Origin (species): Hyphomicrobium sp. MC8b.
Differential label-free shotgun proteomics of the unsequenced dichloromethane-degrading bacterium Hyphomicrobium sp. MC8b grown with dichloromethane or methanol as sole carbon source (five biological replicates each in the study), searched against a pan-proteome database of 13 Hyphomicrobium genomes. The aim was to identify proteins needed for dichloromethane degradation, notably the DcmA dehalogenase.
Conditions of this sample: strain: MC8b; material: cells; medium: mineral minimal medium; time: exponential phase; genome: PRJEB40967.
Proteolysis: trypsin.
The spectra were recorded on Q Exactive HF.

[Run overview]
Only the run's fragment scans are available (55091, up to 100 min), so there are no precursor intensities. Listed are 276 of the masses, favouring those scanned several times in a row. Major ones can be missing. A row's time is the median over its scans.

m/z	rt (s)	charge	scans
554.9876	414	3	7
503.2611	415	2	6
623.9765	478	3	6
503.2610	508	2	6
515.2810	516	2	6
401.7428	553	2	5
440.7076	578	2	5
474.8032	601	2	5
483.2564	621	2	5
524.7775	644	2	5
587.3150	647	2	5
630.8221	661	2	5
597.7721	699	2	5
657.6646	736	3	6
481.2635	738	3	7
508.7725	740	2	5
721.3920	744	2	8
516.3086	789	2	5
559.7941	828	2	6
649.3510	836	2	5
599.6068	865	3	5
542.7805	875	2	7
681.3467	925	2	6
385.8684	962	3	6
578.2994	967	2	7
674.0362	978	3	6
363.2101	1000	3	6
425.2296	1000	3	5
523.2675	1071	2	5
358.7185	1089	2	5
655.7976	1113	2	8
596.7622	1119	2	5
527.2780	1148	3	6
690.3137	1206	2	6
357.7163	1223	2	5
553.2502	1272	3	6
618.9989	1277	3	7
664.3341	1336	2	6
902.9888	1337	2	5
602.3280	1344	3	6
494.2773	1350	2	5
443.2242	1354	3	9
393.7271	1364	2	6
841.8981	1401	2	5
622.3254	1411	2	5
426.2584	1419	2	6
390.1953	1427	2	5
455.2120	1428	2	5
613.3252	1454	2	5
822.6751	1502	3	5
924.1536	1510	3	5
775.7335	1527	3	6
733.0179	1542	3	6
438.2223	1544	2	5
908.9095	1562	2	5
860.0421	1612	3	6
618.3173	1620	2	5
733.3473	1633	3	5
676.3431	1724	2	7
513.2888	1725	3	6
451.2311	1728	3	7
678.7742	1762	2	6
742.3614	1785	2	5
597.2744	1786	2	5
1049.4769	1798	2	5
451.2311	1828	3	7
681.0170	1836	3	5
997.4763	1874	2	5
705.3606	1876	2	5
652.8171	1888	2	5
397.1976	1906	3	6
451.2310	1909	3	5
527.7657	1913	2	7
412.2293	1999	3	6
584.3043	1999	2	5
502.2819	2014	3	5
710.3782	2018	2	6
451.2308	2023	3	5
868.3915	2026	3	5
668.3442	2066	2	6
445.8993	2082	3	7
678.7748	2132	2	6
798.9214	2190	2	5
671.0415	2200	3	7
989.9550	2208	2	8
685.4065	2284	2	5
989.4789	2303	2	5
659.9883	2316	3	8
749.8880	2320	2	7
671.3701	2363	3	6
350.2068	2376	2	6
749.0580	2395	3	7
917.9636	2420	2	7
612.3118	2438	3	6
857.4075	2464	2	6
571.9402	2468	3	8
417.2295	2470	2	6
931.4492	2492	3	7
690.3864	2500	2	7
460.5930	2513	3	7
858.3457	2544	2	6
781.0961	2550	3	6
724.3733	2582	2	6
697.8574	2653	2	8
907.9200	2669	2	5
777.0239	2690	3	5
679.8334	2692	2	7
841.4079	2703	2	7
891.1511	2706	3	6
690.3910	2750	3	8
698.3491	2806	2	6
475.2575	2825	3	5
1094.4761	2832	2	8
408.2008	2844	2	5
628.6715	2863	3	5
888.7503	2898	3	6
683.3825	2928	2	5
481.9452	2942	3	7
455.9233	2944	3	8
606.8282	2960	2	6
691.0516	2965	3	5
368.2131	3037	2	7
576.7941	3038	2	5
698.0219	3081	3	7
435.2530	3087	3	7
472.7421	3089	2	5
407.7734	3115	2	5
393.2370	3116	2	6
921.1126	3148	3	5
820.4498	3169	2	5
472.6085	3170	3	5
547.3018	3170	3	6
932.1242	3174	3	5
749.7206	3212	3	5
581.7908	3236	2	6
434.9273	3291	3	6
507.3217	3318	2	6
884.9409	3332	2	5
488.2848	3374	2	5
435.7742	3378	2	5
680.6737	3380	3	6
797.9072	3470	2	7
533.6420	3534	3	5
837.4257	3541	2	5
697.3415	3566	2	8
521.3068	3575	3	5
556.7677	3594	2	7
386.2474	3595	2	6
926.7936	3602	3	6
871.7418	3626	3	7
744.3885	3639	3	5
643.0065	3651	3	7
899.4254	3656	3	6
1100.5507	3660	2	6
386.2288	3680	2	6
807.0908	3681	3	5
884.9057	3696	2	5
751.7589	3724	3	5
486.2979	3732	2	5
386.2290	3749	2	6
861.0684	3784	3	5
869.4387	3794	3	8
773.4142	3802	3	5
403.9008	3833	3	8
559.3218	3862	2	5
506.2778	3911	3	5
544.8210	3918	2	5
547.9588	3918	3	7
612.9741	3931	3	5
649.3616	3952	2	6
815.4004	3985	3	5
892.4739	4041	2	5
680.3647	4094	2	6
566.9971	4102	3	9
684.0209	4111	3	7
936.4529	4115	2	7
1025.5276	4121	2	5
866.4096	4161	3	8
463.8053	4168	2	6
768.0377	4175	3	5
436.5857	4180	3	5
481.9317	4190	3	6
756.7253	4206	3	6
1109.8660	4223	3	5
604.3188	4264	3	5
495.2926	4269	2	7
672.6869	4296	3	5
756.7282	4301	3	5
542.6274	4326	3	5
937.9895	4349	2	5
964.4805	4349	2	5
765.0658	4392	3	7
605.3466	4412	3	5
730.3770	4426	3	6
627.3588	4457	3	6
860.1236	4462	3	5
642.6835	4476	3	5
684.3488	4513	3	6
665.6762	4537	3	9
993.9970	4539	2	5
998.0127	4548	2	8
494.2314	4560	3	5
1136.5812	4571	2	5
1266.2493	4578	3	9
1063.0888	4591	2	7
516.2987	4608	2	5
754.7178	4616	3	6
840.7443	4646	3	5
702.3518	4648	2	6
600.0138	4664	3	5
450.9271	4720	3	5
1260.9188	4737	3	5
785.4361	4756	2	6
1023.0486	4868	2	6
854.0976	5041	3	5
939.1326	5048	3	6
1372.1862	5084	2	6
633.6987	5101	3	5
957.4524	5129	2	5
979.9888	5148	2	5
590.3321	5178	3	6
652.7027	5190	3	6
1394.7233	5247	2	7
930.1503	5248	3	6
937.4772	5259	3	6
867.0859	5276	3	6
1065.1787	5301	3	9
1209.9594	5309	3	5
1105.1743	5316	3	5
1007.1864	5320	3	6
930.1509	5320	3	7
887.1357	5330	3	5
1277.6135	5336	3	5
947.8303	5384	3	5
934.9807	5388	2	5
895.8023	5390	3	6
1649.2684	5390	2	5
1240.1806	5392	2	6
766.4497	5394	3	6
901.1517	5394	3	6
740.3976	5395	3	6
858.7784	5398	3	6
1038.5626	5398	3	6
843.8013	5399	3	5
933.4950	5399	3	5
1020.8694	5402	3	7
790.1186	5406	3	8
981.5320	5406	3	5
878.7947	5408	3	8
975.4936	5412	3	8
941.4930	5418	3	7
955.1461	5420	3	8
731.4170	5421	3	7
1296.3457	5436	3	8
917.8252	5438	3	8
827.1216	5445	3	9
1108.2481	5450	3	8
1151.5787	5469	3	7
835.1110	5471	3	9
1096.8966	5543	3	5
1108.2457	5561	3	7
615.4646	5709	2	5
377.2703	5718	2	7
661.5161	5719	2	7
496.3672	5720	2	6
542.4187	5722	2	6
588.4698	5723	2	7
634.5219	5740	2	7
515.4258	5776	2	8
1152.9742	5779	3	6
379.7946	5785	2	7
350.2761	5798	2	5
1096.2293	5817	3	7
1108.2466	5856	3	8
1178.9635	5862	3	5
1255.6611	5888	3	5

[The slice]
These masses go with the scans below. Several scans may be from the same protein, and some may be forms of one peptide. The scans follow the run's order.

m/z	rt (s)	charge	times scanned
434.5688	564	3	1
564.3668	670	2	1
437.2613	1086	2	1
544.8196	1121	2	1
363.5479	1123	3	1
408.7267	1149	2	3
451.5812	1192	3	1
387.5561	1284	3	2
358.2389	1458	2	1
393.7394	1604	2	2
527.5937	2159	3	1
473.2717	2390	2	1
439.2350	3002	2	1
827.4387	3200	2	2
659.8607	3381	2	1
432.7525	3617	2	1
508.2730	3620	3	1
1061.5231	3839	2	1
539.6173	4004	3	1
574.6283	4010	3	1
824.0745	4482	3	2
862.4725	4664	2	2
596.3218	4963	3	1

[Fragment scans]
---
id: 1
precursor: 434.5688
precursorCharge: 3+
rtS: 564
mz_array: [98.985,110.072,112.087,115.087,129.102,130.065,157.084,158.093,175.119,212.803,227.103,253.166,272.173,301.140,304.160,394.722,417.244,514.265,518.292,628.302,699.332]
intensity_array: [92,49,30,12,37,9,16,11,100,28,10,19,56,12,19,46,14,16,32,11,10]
Assignments: 175.119 y1 +R | 304.160 y2 +E | 417.244 y3 +I | 518.292 y4 +T | 394.722 y7(2+) +GGR | 514.265 b4 | 628.302 b6 +GG | 158.093 y1-NH3 | 253.166 b2-NH3 | 112.087 R-NH3 immonium
Rank 1: LREDGGRTIER (99%)

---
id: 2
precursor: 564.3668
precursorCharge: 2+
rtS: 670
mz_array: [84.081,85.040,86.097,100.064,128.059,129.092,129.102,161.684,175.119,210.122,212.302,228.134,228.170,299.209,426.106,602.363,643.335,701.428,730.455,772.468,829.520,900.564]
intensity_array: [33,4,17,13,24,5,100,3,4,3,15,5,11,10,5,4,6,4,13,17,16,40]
Assignments: 730.455 y6 | 829.520 y7 +V | 900.564 y8 +A | 228.170 b2 +VK | 299.209 b3 +A | 129.102 y1-H2O | 84.081 K-NH3 immonium | 86.097 L/I immonium
Rank 1: VKAVNTIVRK (85%) or another sequence or form (15%)

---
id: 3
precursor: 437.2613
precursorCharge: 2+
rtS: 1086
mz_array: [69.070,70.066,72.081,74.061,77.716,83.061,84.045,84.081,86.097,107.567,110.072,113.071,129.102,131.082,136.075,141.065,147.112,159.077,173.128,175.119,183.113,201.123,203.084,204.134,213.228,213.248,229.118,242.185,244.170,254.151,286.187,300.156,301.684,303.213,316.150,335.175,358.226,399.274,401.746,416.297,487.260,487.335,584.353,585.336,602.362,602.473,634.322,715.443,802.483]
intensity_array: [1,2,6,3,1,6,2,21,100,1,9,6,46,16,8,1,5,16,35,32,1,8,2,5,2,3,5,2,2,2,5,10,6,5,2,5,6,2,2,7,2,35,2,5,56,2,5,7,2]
Assignments: 175.119 y1 +R | 303.213 y2 +K | 416.297 y3 +L | 487.335 y4 +A | 244.170 y4(2+) | 602.362 y5 +D | 301.684 y5(2+) | 715.443 y6 +I | 358.226 y6(2+) | 802.483 y7 +S | 401.746 y7(2+) | 159.077 b2 +AS | 286.187 y2-NH3 | 399.274 y3-NH3 | 584.353 y5-H2O | 585.336 y5-NH3 | 141.065 b2-H2O | 254.151 b3-H2O | 131.082 a2 | 173.128 int SI-CO | 183.113 int SI-H2O | 201.123 int SI | 229.118 int ID | 242.185 int LK | 300.156 int IDA | 316.150 int SID | 84.081 K-NH3 immonium | 86.097 L/I immonium
Rank 1: ASIDALKR (50%) or ASLDALKR (50%)
Mass alone cannot separate the I and L versions.

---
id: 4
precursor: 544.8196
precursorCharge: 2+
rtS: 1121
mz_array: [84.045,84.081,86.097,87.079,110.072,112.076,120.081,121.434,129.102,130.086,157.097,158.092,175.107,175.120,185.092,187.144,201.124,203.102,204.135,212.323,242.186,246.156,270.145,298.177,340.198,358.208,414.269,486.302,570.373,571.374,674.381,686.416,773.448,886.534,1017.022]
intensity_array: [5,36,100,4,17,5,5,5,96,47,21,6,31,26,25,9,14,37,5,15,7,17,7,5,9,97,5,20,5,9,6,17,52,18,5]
Assignments: 204.135 y2 +GK | 358.208 y4 +PG | 486.302 y5 +K | 686.416 y7 +SL | 773.448 y8 +S | 886.534 y9 +I | 203.102 b2 +TT | 129.102 y1-H2O | 130.086 y1-NH3 | 340.198 y4-H2O | 185.092 b2-H2O | 298.177 b3-H2O | 175.107 a2 | 201.124 int IS | 242.186 int LK | 84.081 K-NH3 immonium | 86.097 L/I immonium
Rank 1: TTISSLKPGGK (99%)

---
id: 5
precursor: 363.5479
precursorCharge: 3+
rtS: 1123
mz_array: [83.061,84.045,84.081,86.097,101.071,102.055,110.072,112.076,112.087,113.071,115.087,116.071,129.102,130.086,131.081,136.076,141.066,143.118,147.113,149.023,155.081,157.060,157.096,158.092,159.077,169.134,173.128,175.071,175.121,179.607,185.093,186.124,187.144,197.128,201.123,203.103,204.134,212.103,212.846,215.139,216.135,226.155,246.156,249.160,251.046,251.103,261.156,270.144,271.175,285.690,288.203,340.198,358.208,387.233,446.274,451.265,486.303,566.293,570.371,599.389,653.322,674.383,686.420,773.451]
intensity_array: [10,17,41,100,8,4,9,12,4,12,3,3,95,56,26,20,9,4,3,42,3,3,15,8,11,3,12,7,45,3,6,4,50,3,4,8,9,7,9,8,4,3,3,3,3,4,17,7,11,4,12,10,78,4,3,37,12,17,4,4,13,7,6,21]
Same neutral mass as scan 4, in a different charge state and at about the same time. Recurring here: that scan's b2, y2, y4, y5, y7 and y8.
Assignments: 147.113 y1 +K | 204.134 y2 +G | 261.156 y3 +G | 131.081 y3(2+) | 358.208 y4 +P | 179.607 y4(2+) | 486.303 y5 +K | 599.389 y6 +L | 686.420 y7 +S | 773.451 y8 +S | 387.233 y8(2+) | 203.103 b2 +TT | 129.102 y1-H2O | 130.086 y1-NH3 | 186.124 y2-H2O | 340.198 y4-H2O | 185.093 b2-H2O | 212.103 int PGG | 84.081 K-NH3 immonium | 86.097 L/I immonium
Rank 1: TTISSLKPGGK (99%)

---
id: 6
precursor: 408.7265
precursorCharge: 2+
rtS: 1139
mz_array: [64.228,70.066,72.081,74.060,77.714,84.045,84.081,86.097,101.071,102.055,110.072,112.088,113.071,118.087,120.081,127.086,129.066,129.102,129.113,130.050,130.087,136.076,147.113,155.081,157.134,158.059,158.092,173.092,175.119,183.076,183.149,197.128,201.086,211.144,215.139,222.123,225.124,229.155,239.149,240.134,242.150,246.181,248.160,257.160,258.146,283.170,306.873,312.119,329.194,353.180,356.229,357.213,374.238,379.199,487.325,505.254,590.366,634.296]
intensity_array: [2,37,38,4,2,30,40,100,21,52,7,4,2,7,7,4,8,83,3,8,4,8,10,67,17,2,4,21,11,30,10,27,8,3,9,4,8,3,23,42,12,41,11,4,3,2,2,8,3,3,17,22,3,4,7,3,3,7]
Assignments: 118.087 y1 +V | 246.181 y2 +K | 374.238 y3 +Q | 487.325 y4 +I | 201.086 b2 +EA | 229.155 y2-NH3 | 356.229 y3-H2O | 357.213 y3-NH3 | 183.076 b2-H2O | 312.119 b3-H2O | 102.055 a1 | 173.092 a2 | 72.081 V immonium | 84.045 E-H2O immonium | 84.081 K-NH3 immonium | 86.097 L/I immonium | 101.071 Q immonium
Rank 1: EAEIQKV (85%) or another sequence or form (15%)

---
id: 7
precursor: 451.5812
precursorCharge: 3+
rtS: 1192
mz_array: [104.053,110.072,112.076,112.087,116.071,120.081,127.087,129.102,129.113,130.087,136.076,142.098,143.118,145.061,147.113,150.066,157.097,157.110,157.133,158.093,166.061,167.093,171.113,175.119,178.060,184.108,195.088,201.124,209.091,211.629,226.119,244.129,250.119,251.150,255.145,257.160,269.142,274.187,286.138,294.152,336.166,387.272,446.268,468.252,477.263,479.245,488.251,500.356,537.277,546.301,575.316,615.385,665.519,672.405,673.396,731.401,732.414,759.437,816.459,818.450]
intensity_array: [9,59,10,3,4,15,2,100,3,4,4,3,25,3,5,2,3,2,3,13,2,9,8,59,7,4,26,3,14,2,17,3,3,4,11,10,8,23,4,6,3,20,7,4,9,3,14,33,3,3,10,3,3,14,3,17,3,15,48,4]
Assignments: 175.119 y1 +R | 274.187 y2 +V | 387.272 y3 +I | 500.356 y4 +L | 615.385 y5 +D | 672.405 y6 +G | 759.437 y7 +S | 816.459 y8 +G | 477.263 y9(2+) +H | 244.129 b2 +DK | 537.277 b5 +VGH | 269.142 b5(2+) | 157.110 y1-H2O | 158.093 y1-NH3 | 257.160 y2-NH3 | 468.252 y9-H2O(2+) | 546.301 y11-H2O(2+) | 226.119 b2-H2O | 129.102 int VG-CO | 145.061 int GS | 157.097 int VG | 167.093 int GH-CO | 195.088 int GH | 286.138 int GDL | 110.072 H immonium | 112.087 R-NH3 immonium | 129.113 R immonium
Rank 1: DKVGHGSGDLIVR (95%)

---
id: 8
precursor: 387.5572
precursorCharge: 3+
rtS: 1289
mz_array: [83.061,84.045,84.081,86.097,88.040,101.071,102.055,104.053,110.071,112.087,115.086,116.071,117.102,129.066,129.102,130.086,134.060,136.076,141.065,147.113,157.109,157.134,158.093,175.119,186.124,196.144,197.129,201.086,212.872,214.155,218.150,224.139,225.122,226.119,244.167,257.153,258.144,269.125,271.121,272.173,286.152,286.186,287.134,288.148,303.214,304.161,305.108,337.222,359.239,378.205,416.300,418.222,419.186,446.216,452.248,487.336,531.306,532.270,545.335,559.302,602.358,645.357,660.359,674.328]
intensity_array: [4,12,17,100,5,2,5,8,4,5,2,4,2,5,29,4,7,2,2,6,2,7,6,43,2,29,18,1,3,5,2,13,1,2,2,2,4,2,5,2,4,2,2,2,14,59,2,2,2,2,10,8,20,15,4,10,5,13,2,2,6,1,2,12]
Assignments: 175.119 y1 +R | 303.214 y2 +K | 416.300 y3 +L | 487.336 y4 +A | 244.167 y4(2+) | 602.358 y5 +D | 288.148 b2 +MR | 446.216 b4 +AS | 559.302 b5 +I | 674.328 b6 +D | 157.109 y1-H2O | 158.093 y1-NH3 | 286.186 y2-NH3 | 271.121 b2-NH3 | 418.222 a4 | 531.306 a5 | 84.081 K-NH3 immonium | 86.097 L/I immonium | 88.040 D immonium | 104.053 M immonium | 112.087 R-NH3 immonium
Rank 1: MRASIDALKR (50%) or MRASLDALKR (50%)
Mass alone cannot separate the I and L versions.

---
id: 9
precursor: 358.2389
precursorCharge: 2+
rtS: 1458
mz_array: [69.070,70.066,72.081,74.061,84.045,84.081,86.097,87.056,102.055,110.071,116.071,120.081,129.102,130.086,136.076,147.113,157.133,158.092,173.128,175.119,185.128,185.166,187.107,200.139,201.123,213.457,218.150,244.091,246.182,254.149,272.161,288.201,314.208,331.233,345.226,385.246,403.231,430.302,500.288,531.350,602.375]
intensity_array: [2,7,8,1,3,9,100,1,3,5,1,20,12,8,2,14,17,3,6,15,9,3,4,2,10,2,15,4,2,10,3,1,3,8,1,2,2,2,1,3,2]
Assignments: 147.113 y1 +K | 218.150 y2 +A | 331.233 y3 +I | 430.302 y4 +V | 531.350 y5 +T | 185.128 b2 +LA | 385.246 b4 +TV | 129.102 y1-H2O | 130.086 y1-NH3 | 200.139 y2-H2O | 201.123 y2-NH3 | 314.208 y3-NH3 | 157.133 a2 | 254.149 int ATV-H2O | 272.161 int ATV | 72.081 V immonium | 74.061 T immonium | 84.081 K-NH3 immonium | 86.097 L/I immonium
Rank 1: LATVIAK (99%)

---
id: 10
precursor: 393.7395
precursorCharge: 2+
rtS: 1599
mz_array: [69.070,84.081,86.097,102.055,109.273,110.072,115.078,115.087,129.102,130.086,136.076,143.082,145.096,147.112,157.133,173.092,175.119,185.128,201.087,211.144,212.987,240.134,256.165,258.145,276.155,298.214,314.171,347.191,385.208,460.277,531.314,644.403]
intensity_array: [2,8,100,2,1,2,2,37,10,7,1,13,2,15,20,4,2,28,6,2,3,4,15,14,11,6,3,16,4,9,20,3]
Assignments: 147.112 y1 +K | 460.277 y4 +EAL | 531.314 y5 +A | 644.403 y6 +I | 143.082 b2 +AA | 256.165 b3 +I | 129.102 y1-H2O | 130.086 y1-NH3 | 115.087 a2 | 157.133 int AI-CO | 173.092 int AE-CO | 185.128 int AI | 201.087 int AE | 314.171 int IAE | 385.208 int AIAE | 84.081 K-NH3 immonium | 86.097 L/I immonium | 102.055 E immonium
Rank 1: AAIAEALK (35%) or AAIAEAIK (35%) or another sequence or form (30%)
Mass alone cannot separate the I and L versions.

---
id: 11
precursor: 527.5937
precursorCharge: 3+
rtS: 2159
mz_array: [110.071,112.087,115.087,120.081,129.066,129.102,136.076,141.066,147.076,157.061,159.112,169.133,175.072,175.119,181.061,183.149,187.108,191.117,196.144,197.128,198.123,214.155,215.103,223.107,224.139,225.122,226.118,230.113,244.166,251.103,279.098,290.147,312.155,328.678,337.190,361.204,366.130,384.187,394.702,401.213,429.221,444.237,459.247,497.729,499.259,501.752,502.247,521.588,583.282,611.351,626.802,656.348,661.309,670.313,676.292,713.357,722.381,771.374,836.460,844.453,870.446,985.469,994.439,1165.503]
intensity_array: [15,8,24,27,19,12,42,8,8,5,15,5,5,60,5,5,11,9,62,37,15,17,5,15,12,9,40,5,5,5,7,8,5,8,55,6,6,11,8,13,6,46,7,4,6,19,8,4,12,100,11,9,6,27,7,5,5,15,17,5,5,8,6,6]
Assignments: 175.119 y1 +R | 290.147 y2 +D | 337.190 y5(2+) +NIR | 394.702 y6(2+) +D | 444.237 y7(2+) +V | 501.752 y8(2+) +D | 583.282 y9(2+) +Y | 626.802 y10(2+) +S | 670.313 y11(2+) +S | 429.221 y3-NH3 | 656.348 y5-NH3 | 328.678 y5-NH3(2+) | 771.374 y6-NH3 | 870.446 y7-NH3 | 985.469 y8-NH3 | 661.309 y11-H2O(2+) | 224.139 b2-H2O | 225.122 b2-NH3 | 312.155 b3-NH3 | 676.292 b6-H2O | 214.155 a2 | 521.588 precursor-H2O(3+) | 147.076 int SS-CO | 157.061 int SS-H2O | 175.072 int SS | 187.108 int DV-CO | 215.103 int DV | 223.107 int SY-CO | 251.103 int SY | 279.098 int YD | 366.130 int SYD | 499.259 int DNIR | 112.087 R-NH3 immonium | 136.076 Y immonium
Rank 1: QLSSYDVDNIRDR (99%)

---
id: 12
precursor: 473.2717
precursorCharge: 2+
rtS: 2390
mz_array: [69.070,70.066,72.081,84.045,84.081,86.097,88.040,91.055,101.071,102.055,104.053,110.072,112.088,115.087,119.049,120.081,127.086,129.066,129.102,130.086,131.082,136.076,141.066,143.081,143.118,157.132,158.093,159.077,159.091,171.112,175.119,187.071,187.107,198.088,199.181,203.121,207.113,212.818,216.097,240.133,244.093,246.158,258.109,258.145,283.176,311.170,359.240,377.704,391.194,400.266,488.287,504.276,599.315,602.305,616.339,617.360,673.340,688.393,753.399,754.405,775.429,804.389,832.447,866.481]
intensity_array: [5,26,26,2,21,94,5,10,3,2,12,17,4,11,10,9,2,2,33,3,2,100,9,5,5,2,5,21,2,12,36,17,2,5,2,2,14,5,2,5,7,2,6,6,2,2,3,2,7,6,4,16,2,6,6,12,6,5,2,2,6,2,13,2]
Assignments: 175.119 y1 +R | 391.194 y3 +TD | 504.276 y4 +L | 617.360 y5 +L | 688.393 y6 +A | 775.429 y7 +S | 832.447 y8 +G | 171.112 b2 +IG | 258.145 b3 +S | 158.093 y1-NH3 | 240.133 b3-H2O | 311.170 b4-H2O | 143.118 a2 | 198.088 int GSA-H2O | 216.097 int GSA | 86.097 L/I immonium | 88.040 D immonium | 112.088 R-NH3 immonium
Rank 1: IGSALLTDR (99%)

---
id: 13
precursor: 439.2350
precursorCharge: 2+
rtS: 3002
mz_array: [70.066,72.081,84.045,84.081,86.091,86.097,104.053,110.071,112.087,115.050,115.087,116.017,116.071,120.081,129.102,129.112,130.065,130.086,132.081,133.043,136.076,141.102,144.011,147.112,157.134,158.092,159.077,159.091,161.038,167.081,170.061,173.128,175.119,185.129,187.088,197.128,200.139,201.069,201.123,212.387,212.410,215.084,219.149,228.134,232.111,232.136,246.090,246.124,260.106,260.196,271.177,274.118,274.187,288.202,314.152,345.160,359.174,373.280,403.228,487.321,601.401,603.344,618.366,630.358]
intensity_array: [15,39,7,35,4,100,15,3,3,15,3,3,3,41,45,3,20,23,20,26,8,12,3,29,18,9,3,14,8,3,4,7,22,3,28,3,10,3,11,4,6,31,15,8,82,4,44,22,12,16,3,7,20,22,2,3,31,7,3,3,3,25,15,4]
Assignments: no assignments
Rank 1: no peptide assigned

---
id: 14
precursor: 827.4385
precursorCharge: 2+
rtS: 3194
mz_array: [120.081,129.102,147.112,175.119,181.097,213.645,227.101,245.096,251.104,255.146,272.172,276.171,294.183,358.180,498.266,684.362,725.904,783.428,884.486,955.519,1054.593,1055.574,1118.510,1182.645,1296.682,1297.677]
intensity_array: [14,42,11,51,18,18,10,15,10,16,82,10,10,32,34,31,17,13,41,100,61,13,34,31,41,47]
Assignments: 175.119 y1 +R | 272.172 y2 +P | 498.266 y4 +PE | 684.362 y6 +SV | 783.428 y7 +V | 884.486 y8 +T | 955.519 y9 +A | 1054.593 y10 +V | 1182.645 y11 +Q | 1296.682 y12 +N | 245.096 b2 +M(ox)P | 358.180 b3 +L | 255.146 y2-NH3 | 181.097 b2-CH4SO | 294.183 b3-CH4SO | 227.101 int PE | 1297.677 y12 M+1
Rank 1: M(ox)PLNQVATVSVPEPR (99%)

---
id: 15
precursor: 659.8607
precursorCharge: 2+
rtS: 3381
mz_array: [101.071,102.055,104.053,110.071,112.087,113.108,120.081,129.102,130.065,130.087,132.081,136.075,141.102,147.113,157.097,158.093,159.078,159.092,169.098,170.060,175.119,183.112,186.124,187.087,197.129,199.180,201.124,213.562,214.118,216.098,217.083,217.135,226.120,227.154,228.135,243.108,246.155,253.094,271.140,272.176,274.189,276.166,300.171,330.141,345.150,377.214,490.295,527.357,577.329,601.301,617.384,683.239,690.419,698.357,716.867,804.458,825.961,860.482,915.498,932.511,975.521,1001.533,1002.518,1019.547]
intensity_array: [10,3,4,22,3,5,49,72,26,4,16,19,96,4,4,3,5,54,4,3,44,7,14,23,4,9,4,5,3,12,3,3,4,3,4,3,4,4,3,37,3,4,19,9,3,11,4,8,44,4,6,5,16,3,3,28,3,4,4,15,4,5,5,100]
Assignments: 175.119 y1 +R | 276.166 y2 +T | 377.214 y3 +T | 490.295 y4 +I | 577.329 y5 +S | 690.419 y6 +I | 804.458 y7 +N | 932.511 y8 +Q | 1019.547 y9 +S | 300.171 b2 +LW | 158.093 y1-NH3 | 915.498 y8-NH3 | 1001.533 y9-H2O | 1002.518 y9-NH3 | 272.176 a2 | 183.112 int IS-H2O | 201.124 int IS | 216.098 int SQ | 228.135 int NI | 243.108 int QN | 330.141 int SQN | 101.071 Q immonium | 112.087 R-NH3 immonium | 159.092 W immonium
Rank 1: LWSQNISITTR (99%)

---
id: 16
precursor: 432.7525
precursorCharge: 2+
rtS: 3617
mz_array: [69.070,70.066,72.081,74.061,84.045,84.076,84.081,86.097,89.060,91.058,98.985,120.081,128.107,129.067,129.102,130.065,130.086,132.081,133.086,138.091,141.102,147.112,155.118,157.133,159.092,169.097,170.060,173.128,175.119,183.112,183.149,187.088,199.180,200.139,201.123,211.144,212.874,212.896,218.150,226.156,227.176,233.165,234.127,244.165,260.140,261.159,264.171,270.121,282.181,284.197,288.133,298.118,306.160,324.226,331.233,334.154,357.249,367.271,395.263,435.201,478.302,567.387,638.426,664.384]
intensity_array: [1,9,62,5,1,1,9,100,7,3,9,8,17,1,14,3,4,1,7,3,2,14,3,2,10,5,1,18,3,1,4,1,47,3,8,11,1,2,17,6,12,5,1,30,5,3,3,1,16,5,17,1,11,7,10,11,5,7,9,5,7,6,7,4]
Assignments: 147.112 y1 +K | 218.150 y2 +A | 331.233 y3 +I | 478.302 y4 +F | 664.384 y5 +W | 201.123 b2 +VT | 129.102 y1-H2O | 130.086 y1-NH3 | 200.139 y2-H2O | 183.112 b2-H2O | 173.128 a2 | 233.165 int FI-CO | 260.140 int TW-CO | 261.159 int FI | 270.121 int TW-H2O | 288.133 int TW | 306.160 int WF-CO | 334.154 int WF | 435.201 int TWF | 72.081 V immonium | 74.061 T immonium | 84.081 K-NH3 immonium | 86.097 L/I immonium | 120.081 F immonium | 159.092 W immonium
Rank 1: VTWFIAK (85%) or another sequence or form (15%)

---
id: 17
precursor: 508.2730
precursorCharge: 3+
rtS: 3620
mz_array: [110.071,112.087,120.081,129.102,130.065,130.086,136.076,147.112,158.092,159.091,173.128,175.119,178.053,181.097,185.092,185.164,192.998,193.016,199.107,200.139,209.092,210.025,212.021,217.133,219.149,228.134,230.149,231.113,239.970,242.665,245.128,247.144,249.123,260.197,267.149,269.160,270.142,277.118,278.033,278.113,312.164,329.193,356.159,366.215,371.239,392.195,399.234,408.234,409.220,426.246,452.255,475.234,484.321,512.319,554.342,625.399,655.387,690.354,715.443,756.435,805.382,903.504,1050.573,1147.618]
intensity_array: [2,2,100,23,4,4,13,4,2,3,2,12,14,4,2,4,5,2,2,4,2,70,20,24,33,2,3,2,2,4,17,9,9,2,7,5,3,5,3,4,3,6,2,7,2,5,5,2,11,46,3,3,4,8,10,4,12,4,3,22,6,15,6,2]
Assignments: 175.119 y1 +R | 329.193 y3 +PG | 426.246 y4 +P | 554.342 y5 +K | 655.387 y6 +T | 756.435 y7 +T | 903.504 y8 +F | 452.255 y8(2+) | 1050.573 y9 +F | 1147.618 y10 +P | 247.144 b2 +VF | 158.092 y1-NH3 | 312.164 y3-NH3 | 408.234 y4-H2O | 409.220 y4-NH3 | 269.160 y5-NH3(2+) | 219.149 a2 | 217.133 int PF-CO | 230.149 int TK | 231.113 int FT-H2O | 245.128 int PF | 249.123 int FT | 277.118 int FE | 392.195 int PFF | 112.087 R-NH3 immonium | 120.081 F immonium
Rank 1: VFEPFFTTKPPGR (99%)

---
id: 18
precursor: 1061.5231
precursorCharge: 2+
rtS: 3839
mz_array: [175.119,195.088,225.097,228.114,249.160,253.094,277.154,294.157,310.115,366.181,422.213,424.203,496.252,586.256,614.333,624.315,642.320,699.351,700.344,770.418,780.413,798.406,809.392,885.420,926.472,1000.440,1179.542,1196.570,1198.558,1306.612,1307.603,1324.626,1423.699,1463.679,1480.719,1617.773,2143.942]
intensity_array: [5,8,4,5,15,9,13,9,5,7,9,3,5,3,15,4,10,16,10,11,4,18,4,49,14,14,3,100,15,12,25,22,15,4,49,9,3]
Assignments: 175.119 y1 +R | 496.252 y4 +YGT | 624.315 y5 +Q | 885.420 y7 +FN | 1000.440 y8 +D | 1196.570 y10 +PV | 1324.626 y11 +Q | 1423.699 y12 +V | 1480.719 y13 +G | 1617.773 y14 +H | 809.392 y14(2+) | 277.154 b2 +YL | 642.320 b5 +LDH | 699.351 b6 +G | 798.406 b7 +V | 926.472 b8 +Q | 1179.542 y10-NH3 | 1306.612 y11-H2O | 1307.603 y11-NH3 | 1463.679 y13-NH3 | 780.413 b7-H2O | 249.160 a2 | 614.333 a5 | 770.418 a7 | 195.088 int HG | 225.097 int DH-CO | 253.094 int DH | 294.157 int HGV | 310.115 int DHG | 422.213 int HGVQ
Rank 1: YLLDHGVQPVDFNQYGTR (99%)

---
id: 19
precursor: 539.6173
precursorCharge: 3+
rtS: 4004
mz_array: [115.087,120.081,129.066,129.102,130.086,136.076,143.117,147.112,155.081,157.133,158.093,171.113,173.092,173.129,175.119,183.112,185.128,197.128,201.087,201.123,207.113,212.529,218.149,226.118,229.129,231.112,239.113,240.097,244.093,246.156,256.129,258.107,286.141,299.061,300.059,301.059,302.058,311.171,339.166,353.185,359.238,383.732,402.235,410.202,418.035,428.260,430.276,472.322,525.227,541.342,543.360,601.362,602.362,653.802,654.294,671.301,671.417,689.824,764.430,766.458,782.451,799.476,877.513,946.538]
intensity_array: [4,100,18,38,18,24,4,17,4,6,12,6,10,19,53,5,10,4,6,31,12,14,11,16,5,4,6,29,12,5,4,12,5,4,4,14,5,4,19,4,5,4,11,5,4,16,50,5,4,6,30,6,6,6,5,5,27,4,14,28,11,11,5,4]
Assignments: no assignments
Rank 1: no peptide assigned

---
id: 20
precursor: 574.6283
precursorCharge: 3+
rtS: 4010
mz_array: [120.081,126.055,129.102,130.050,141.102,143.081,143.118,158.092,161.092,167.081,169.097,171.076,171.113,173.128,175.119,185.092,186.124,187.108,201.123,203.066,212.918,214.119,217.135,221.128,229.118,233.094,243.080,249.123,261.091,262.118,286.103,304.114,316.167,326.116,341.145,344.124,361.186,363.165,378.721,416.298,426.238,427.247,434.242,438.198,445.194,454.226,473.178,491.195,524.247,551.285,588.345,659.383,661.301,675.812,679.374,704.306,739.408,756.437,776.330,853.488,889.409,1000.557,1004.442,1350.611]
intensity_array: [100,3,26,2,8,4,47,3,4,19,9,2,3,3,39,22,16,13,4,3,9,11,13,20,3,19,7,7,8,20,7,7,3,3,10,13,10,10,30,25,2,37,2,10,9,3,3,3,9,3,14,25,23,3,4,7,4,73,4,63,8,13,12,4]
Assignments: 175.119 y1 +R | 416.298 y3 +IK | 588.345 y5 +GD | 659.383 y6 +A | 756.437 y7 +P | 378.721 y7(2+) | 679.374 y12(2+) | 261.091 b2 +EM | 158.092 y1-NH3 | 739.408 y7-NH3 | 426.238 y8-H2O(2+) | 243.080 b2-H2O | 344.124 b3-H2O | 491.195 b4-H2O | 233.094 a2 | 141.102 int PA-CO | 169.097 int PA | 201.123 int EV-CO | 221.128 int TF-CO | 229.118 int EV | 249.123 int TF | 341.145 int PAGD | 454.226 int PAGDI | 120.081 F immonium
Rank 1: EMTFEVLP(ox)PAGDIKR selected as M+3 (65%) or EM(ox)TFEVLPPAGDIKR selected as M+3 (5%) or another sequence or form (30%)
The peaks do not settle the modification site.

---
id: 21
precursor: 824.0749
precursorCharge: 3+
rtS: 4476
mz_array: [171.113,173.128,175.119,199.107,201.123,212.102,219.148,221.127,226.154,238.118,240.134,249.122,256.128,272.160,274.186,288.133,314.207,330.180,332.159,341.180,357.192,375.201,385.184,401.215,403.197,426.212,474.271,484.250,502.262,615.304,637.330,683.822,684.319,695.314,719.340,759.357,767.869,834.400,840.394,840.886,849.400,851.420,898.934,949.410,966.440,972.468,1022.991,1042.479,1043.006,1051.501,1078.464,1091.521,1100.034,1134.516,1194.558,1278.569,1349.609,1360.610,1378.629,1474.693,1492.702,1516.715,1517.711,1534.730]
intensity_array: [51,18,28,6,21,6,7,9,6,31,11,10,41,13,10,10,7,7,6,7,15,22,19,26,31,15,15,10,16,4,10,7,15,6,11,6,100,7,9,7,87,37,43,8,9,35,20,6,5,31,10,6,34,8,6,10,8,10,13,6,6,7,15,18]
Assignments: 175.119 y1 +R | 401.215 y3 +PE | 851.420 y6 +MYR | 426.212 y6(2+) | 966.440 y7 +D | 1194.558 y9 +VE | 683.822 y11(2+) +AT | 719.340 y12(2+) +A | 1534.730 y13 +P | 767.869 y13(2+) | 171.113 b2 +AV | 834.400 y6-NH3 | 949.410 y7-NH3 | 1078.464 y8-NH3 | 1278.569 y10-NH3 | 1349.609 y11-NH3 | 1516.715 y13-H2O | 1517.711 y13-NH3 | 759.357 y13-NH3(2+) | 240.134 int PAA | 272.160 int ATV | 341.180 int PAAT
Rank 1: AVN(deam)PGIFVHPAATVEDMYRPER (85%) or another sequence or form (15%)

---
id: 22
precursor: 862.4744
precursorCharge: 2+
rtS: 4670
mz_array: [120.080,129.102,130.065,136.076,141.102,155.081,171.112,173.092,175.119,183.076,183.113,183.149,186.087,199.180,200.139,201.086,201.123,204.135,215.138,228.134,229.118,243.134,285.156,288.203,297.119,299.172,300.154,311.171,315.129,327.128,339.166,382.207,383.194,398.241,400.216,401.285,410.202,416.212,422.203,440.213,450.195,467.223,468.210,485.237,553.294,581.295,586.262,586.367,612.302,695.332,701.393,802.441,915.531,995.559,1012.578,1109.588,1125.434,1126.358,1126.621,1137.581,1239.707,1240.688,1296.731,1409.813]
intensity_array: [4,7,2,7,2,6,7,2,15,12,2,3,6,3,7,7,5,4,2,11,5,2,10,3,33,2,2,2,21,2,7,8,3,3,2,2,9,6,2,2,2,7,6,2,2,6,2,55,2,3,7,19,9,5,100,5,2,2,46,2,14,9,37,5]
Assignments: 175.119 y1 +R | 288.203 y2 +L | 401.285 y3 +I | 586.367 y5 +GQ | 701.393 y6 +D | 201.086 b2 +EA | 315.129 b3 +N | 485.237 b5 +LG | 1137.581 b11 | 183.076 b2-H2O | 297.119 b3-H2O | 410.202 b4-H2O | 467.223 b5-H2O | 468.210 b5-NH3 | 581.295 b6-NH3 | 695.332 b7-H2O | 173.092 a2 | 1109.588 a11 | 285.156 int NLG | 299.172 int ANL | 383.194 int GLN(deam)P | 398.241 int NLGL
Rank 1: EANLGLN(deam)PIVDGQILR selected as M+1 (90%)

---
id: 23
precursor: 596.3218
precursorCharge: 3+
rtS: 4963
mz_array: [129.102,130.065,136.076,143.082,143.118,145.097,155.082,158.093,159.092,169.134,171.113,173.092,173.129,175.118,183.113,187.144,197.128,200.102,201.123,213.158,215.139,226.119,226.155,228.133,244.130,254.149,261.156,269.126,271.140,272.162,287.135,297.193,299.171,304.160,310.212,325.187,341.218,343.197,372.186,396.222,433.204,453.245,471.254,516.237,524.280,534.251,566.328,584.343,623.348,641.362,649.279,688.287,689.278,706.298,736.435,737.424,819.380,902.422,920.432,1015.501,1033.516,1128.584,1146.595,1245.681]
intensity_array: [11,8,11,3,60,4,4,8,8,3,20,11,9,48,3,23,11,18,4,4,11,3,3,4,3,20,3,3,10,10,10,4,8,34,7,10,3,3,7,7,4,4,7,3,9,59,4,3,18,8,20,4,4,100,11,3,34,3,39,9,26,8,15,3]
Assignments: 175.118 y1 +R | 304.160 y2 +E | 433.204 y3 +E | 534.251 y4 +T | 649.279 y5 +D | 706.298 y6 +G | 819.380 y7 +L | 920.432 y8 +T | 1033.516 y9 +L | 1146.595 y10 +L | 1245.681 y11 +V | 171.113 b2 +GL | 272.162 b3 +T | 343.197 b4 +A | 641.362 b7 +AQV | 158.093 y1-NH3 | 287.135 y2-NH3 | 516.237 y4-H2O | 688.287 y6-H2O | 689.278 y6-NH3 | 902.422 y8-H2O | 1015.501 y9-H2O | 1128.584 y10-H2O | 254.149 b3-H2O | 325.187 b4-H2O | 396.222 b5-H2O | 524.280 b6-H2O | 736.435 b8-H2O | 737.424 b8-NH3 | 143.118 a2 | 143.082 int AA | 145.097 int TA-CO | 155.082 int TA-H2O | 173.092 int TA | 187.144 int LT-CO | 197.128 int LT-H2O | 200.102 int AQ | 213.158 int VL | 215.139 int LT | 226.119 int TAA-H2O | 228.133 int QV | 244.130 int TAA | 271.140 int AAQ | 299.171 int AQV | 341.218 int QVL | 372.186 int TAAQ
Rank 1: GLTAAQVLLTLGDTEER (99%)

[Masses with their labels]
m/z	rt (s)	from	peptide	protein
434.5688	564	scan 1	LREDGGRTIER	Alpha-2-macroglobulin (A0A1I7MTJ3)
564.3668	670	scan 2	VKAVNTIVRK	-
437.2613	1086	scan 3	ASIDALKR (I or L uncertain)	frr
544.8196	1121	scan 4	TTISSLKPGGK	Alpha-2-macroglobulin (A0A1I7MTJ3)
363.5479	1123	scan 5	TTISSLKPGGK	Alpha-2-macroglobulin (A0A1I7MTJ3)
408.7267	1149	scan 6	EAEIQKV	frr
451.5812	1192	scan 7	DKVGHGSGDLIVR	Alpha-2-macroglobulin (A0A1I7MTJ3)
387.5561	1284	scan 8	MRASIDALKR (I or L uncertain)	frr
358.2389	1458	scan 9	LATVIAK	Alpha-2-macroglobulin (A0A1I7MTJ3)
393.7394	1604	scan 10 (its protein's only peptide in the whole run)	AAIAEALK (only a guess)	Transcriptional regulator (N0BEY1), if the peptide is right (rests on one peptide)
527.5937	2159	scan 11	QLSSYDVDNIRDR	Alpha-2-macroglobulin (A0A1I7MTJ3)
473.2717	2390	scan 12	IGSALLTDR	proB
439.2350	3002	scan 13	unknown	-
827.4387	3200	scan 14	M(ox)PLNQVATVSVPEPR	frr
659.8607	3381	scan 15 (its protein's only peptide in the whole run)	LWSQNISITTR	Alcohol dehydrogenase (A0A1I7NHR0) (rests on one peptide)
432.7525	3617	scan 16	VTWFIAK	proB
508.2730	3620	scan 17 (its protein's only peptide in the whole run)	VFEPFFTTKPPGR	Sensor protein FixL (N0B1I0) (rests on one peptide)
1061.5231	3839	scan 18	YLLDHGVQPVDFNQYGTR	-
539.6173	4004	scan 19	unknown	-
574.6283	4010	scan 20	EMTFEVLP(ox)PAGDIKR selected as M+3 (uncertain)	Alpha-2-macroglobulin (A0A1I7MTJ3), if the peptide is right
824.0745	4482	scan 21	AVN(deam)PGIFVHPAATVEDMYRPER	Alpha-2-macroglobulin (A0A1I7MTJ3)
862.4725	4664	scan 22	EANLGLN(deam)PIVDGQILR selected as M+1	a variant or close relative of frr
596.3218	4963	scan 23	GLTAAQVLLTLGDTEER	proB

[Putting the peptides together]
- Scans 1, 4, 5, 7, 9, 11 and 21: 6 peptides of Alpha-2-macroglobulin (SAMN04488557_0061, A0A1I7MTJ3, Hyphomicrobium facile). These scans cover residues 331-343, 721-731, 1112-1124, 1237-1247, 1501-1507 and 1751-1772 of its 1787 residues. Scan 20 may belong here too.
- Scans 3, 6, 8, 14 and 22: 5 peptides of Ribosome-recycling factor (frr, N0BAC3, Hyphomicrobium denitrificans) or of its close relatives.
- Scans 12, 16 and 23: 3 peptides of Glutamate 5-kinase (proB, A0A1I7MTP0, Hyphomicrobium facile). These scans cover residues 28-36, 113-129 and 269-275 of its 386 residues.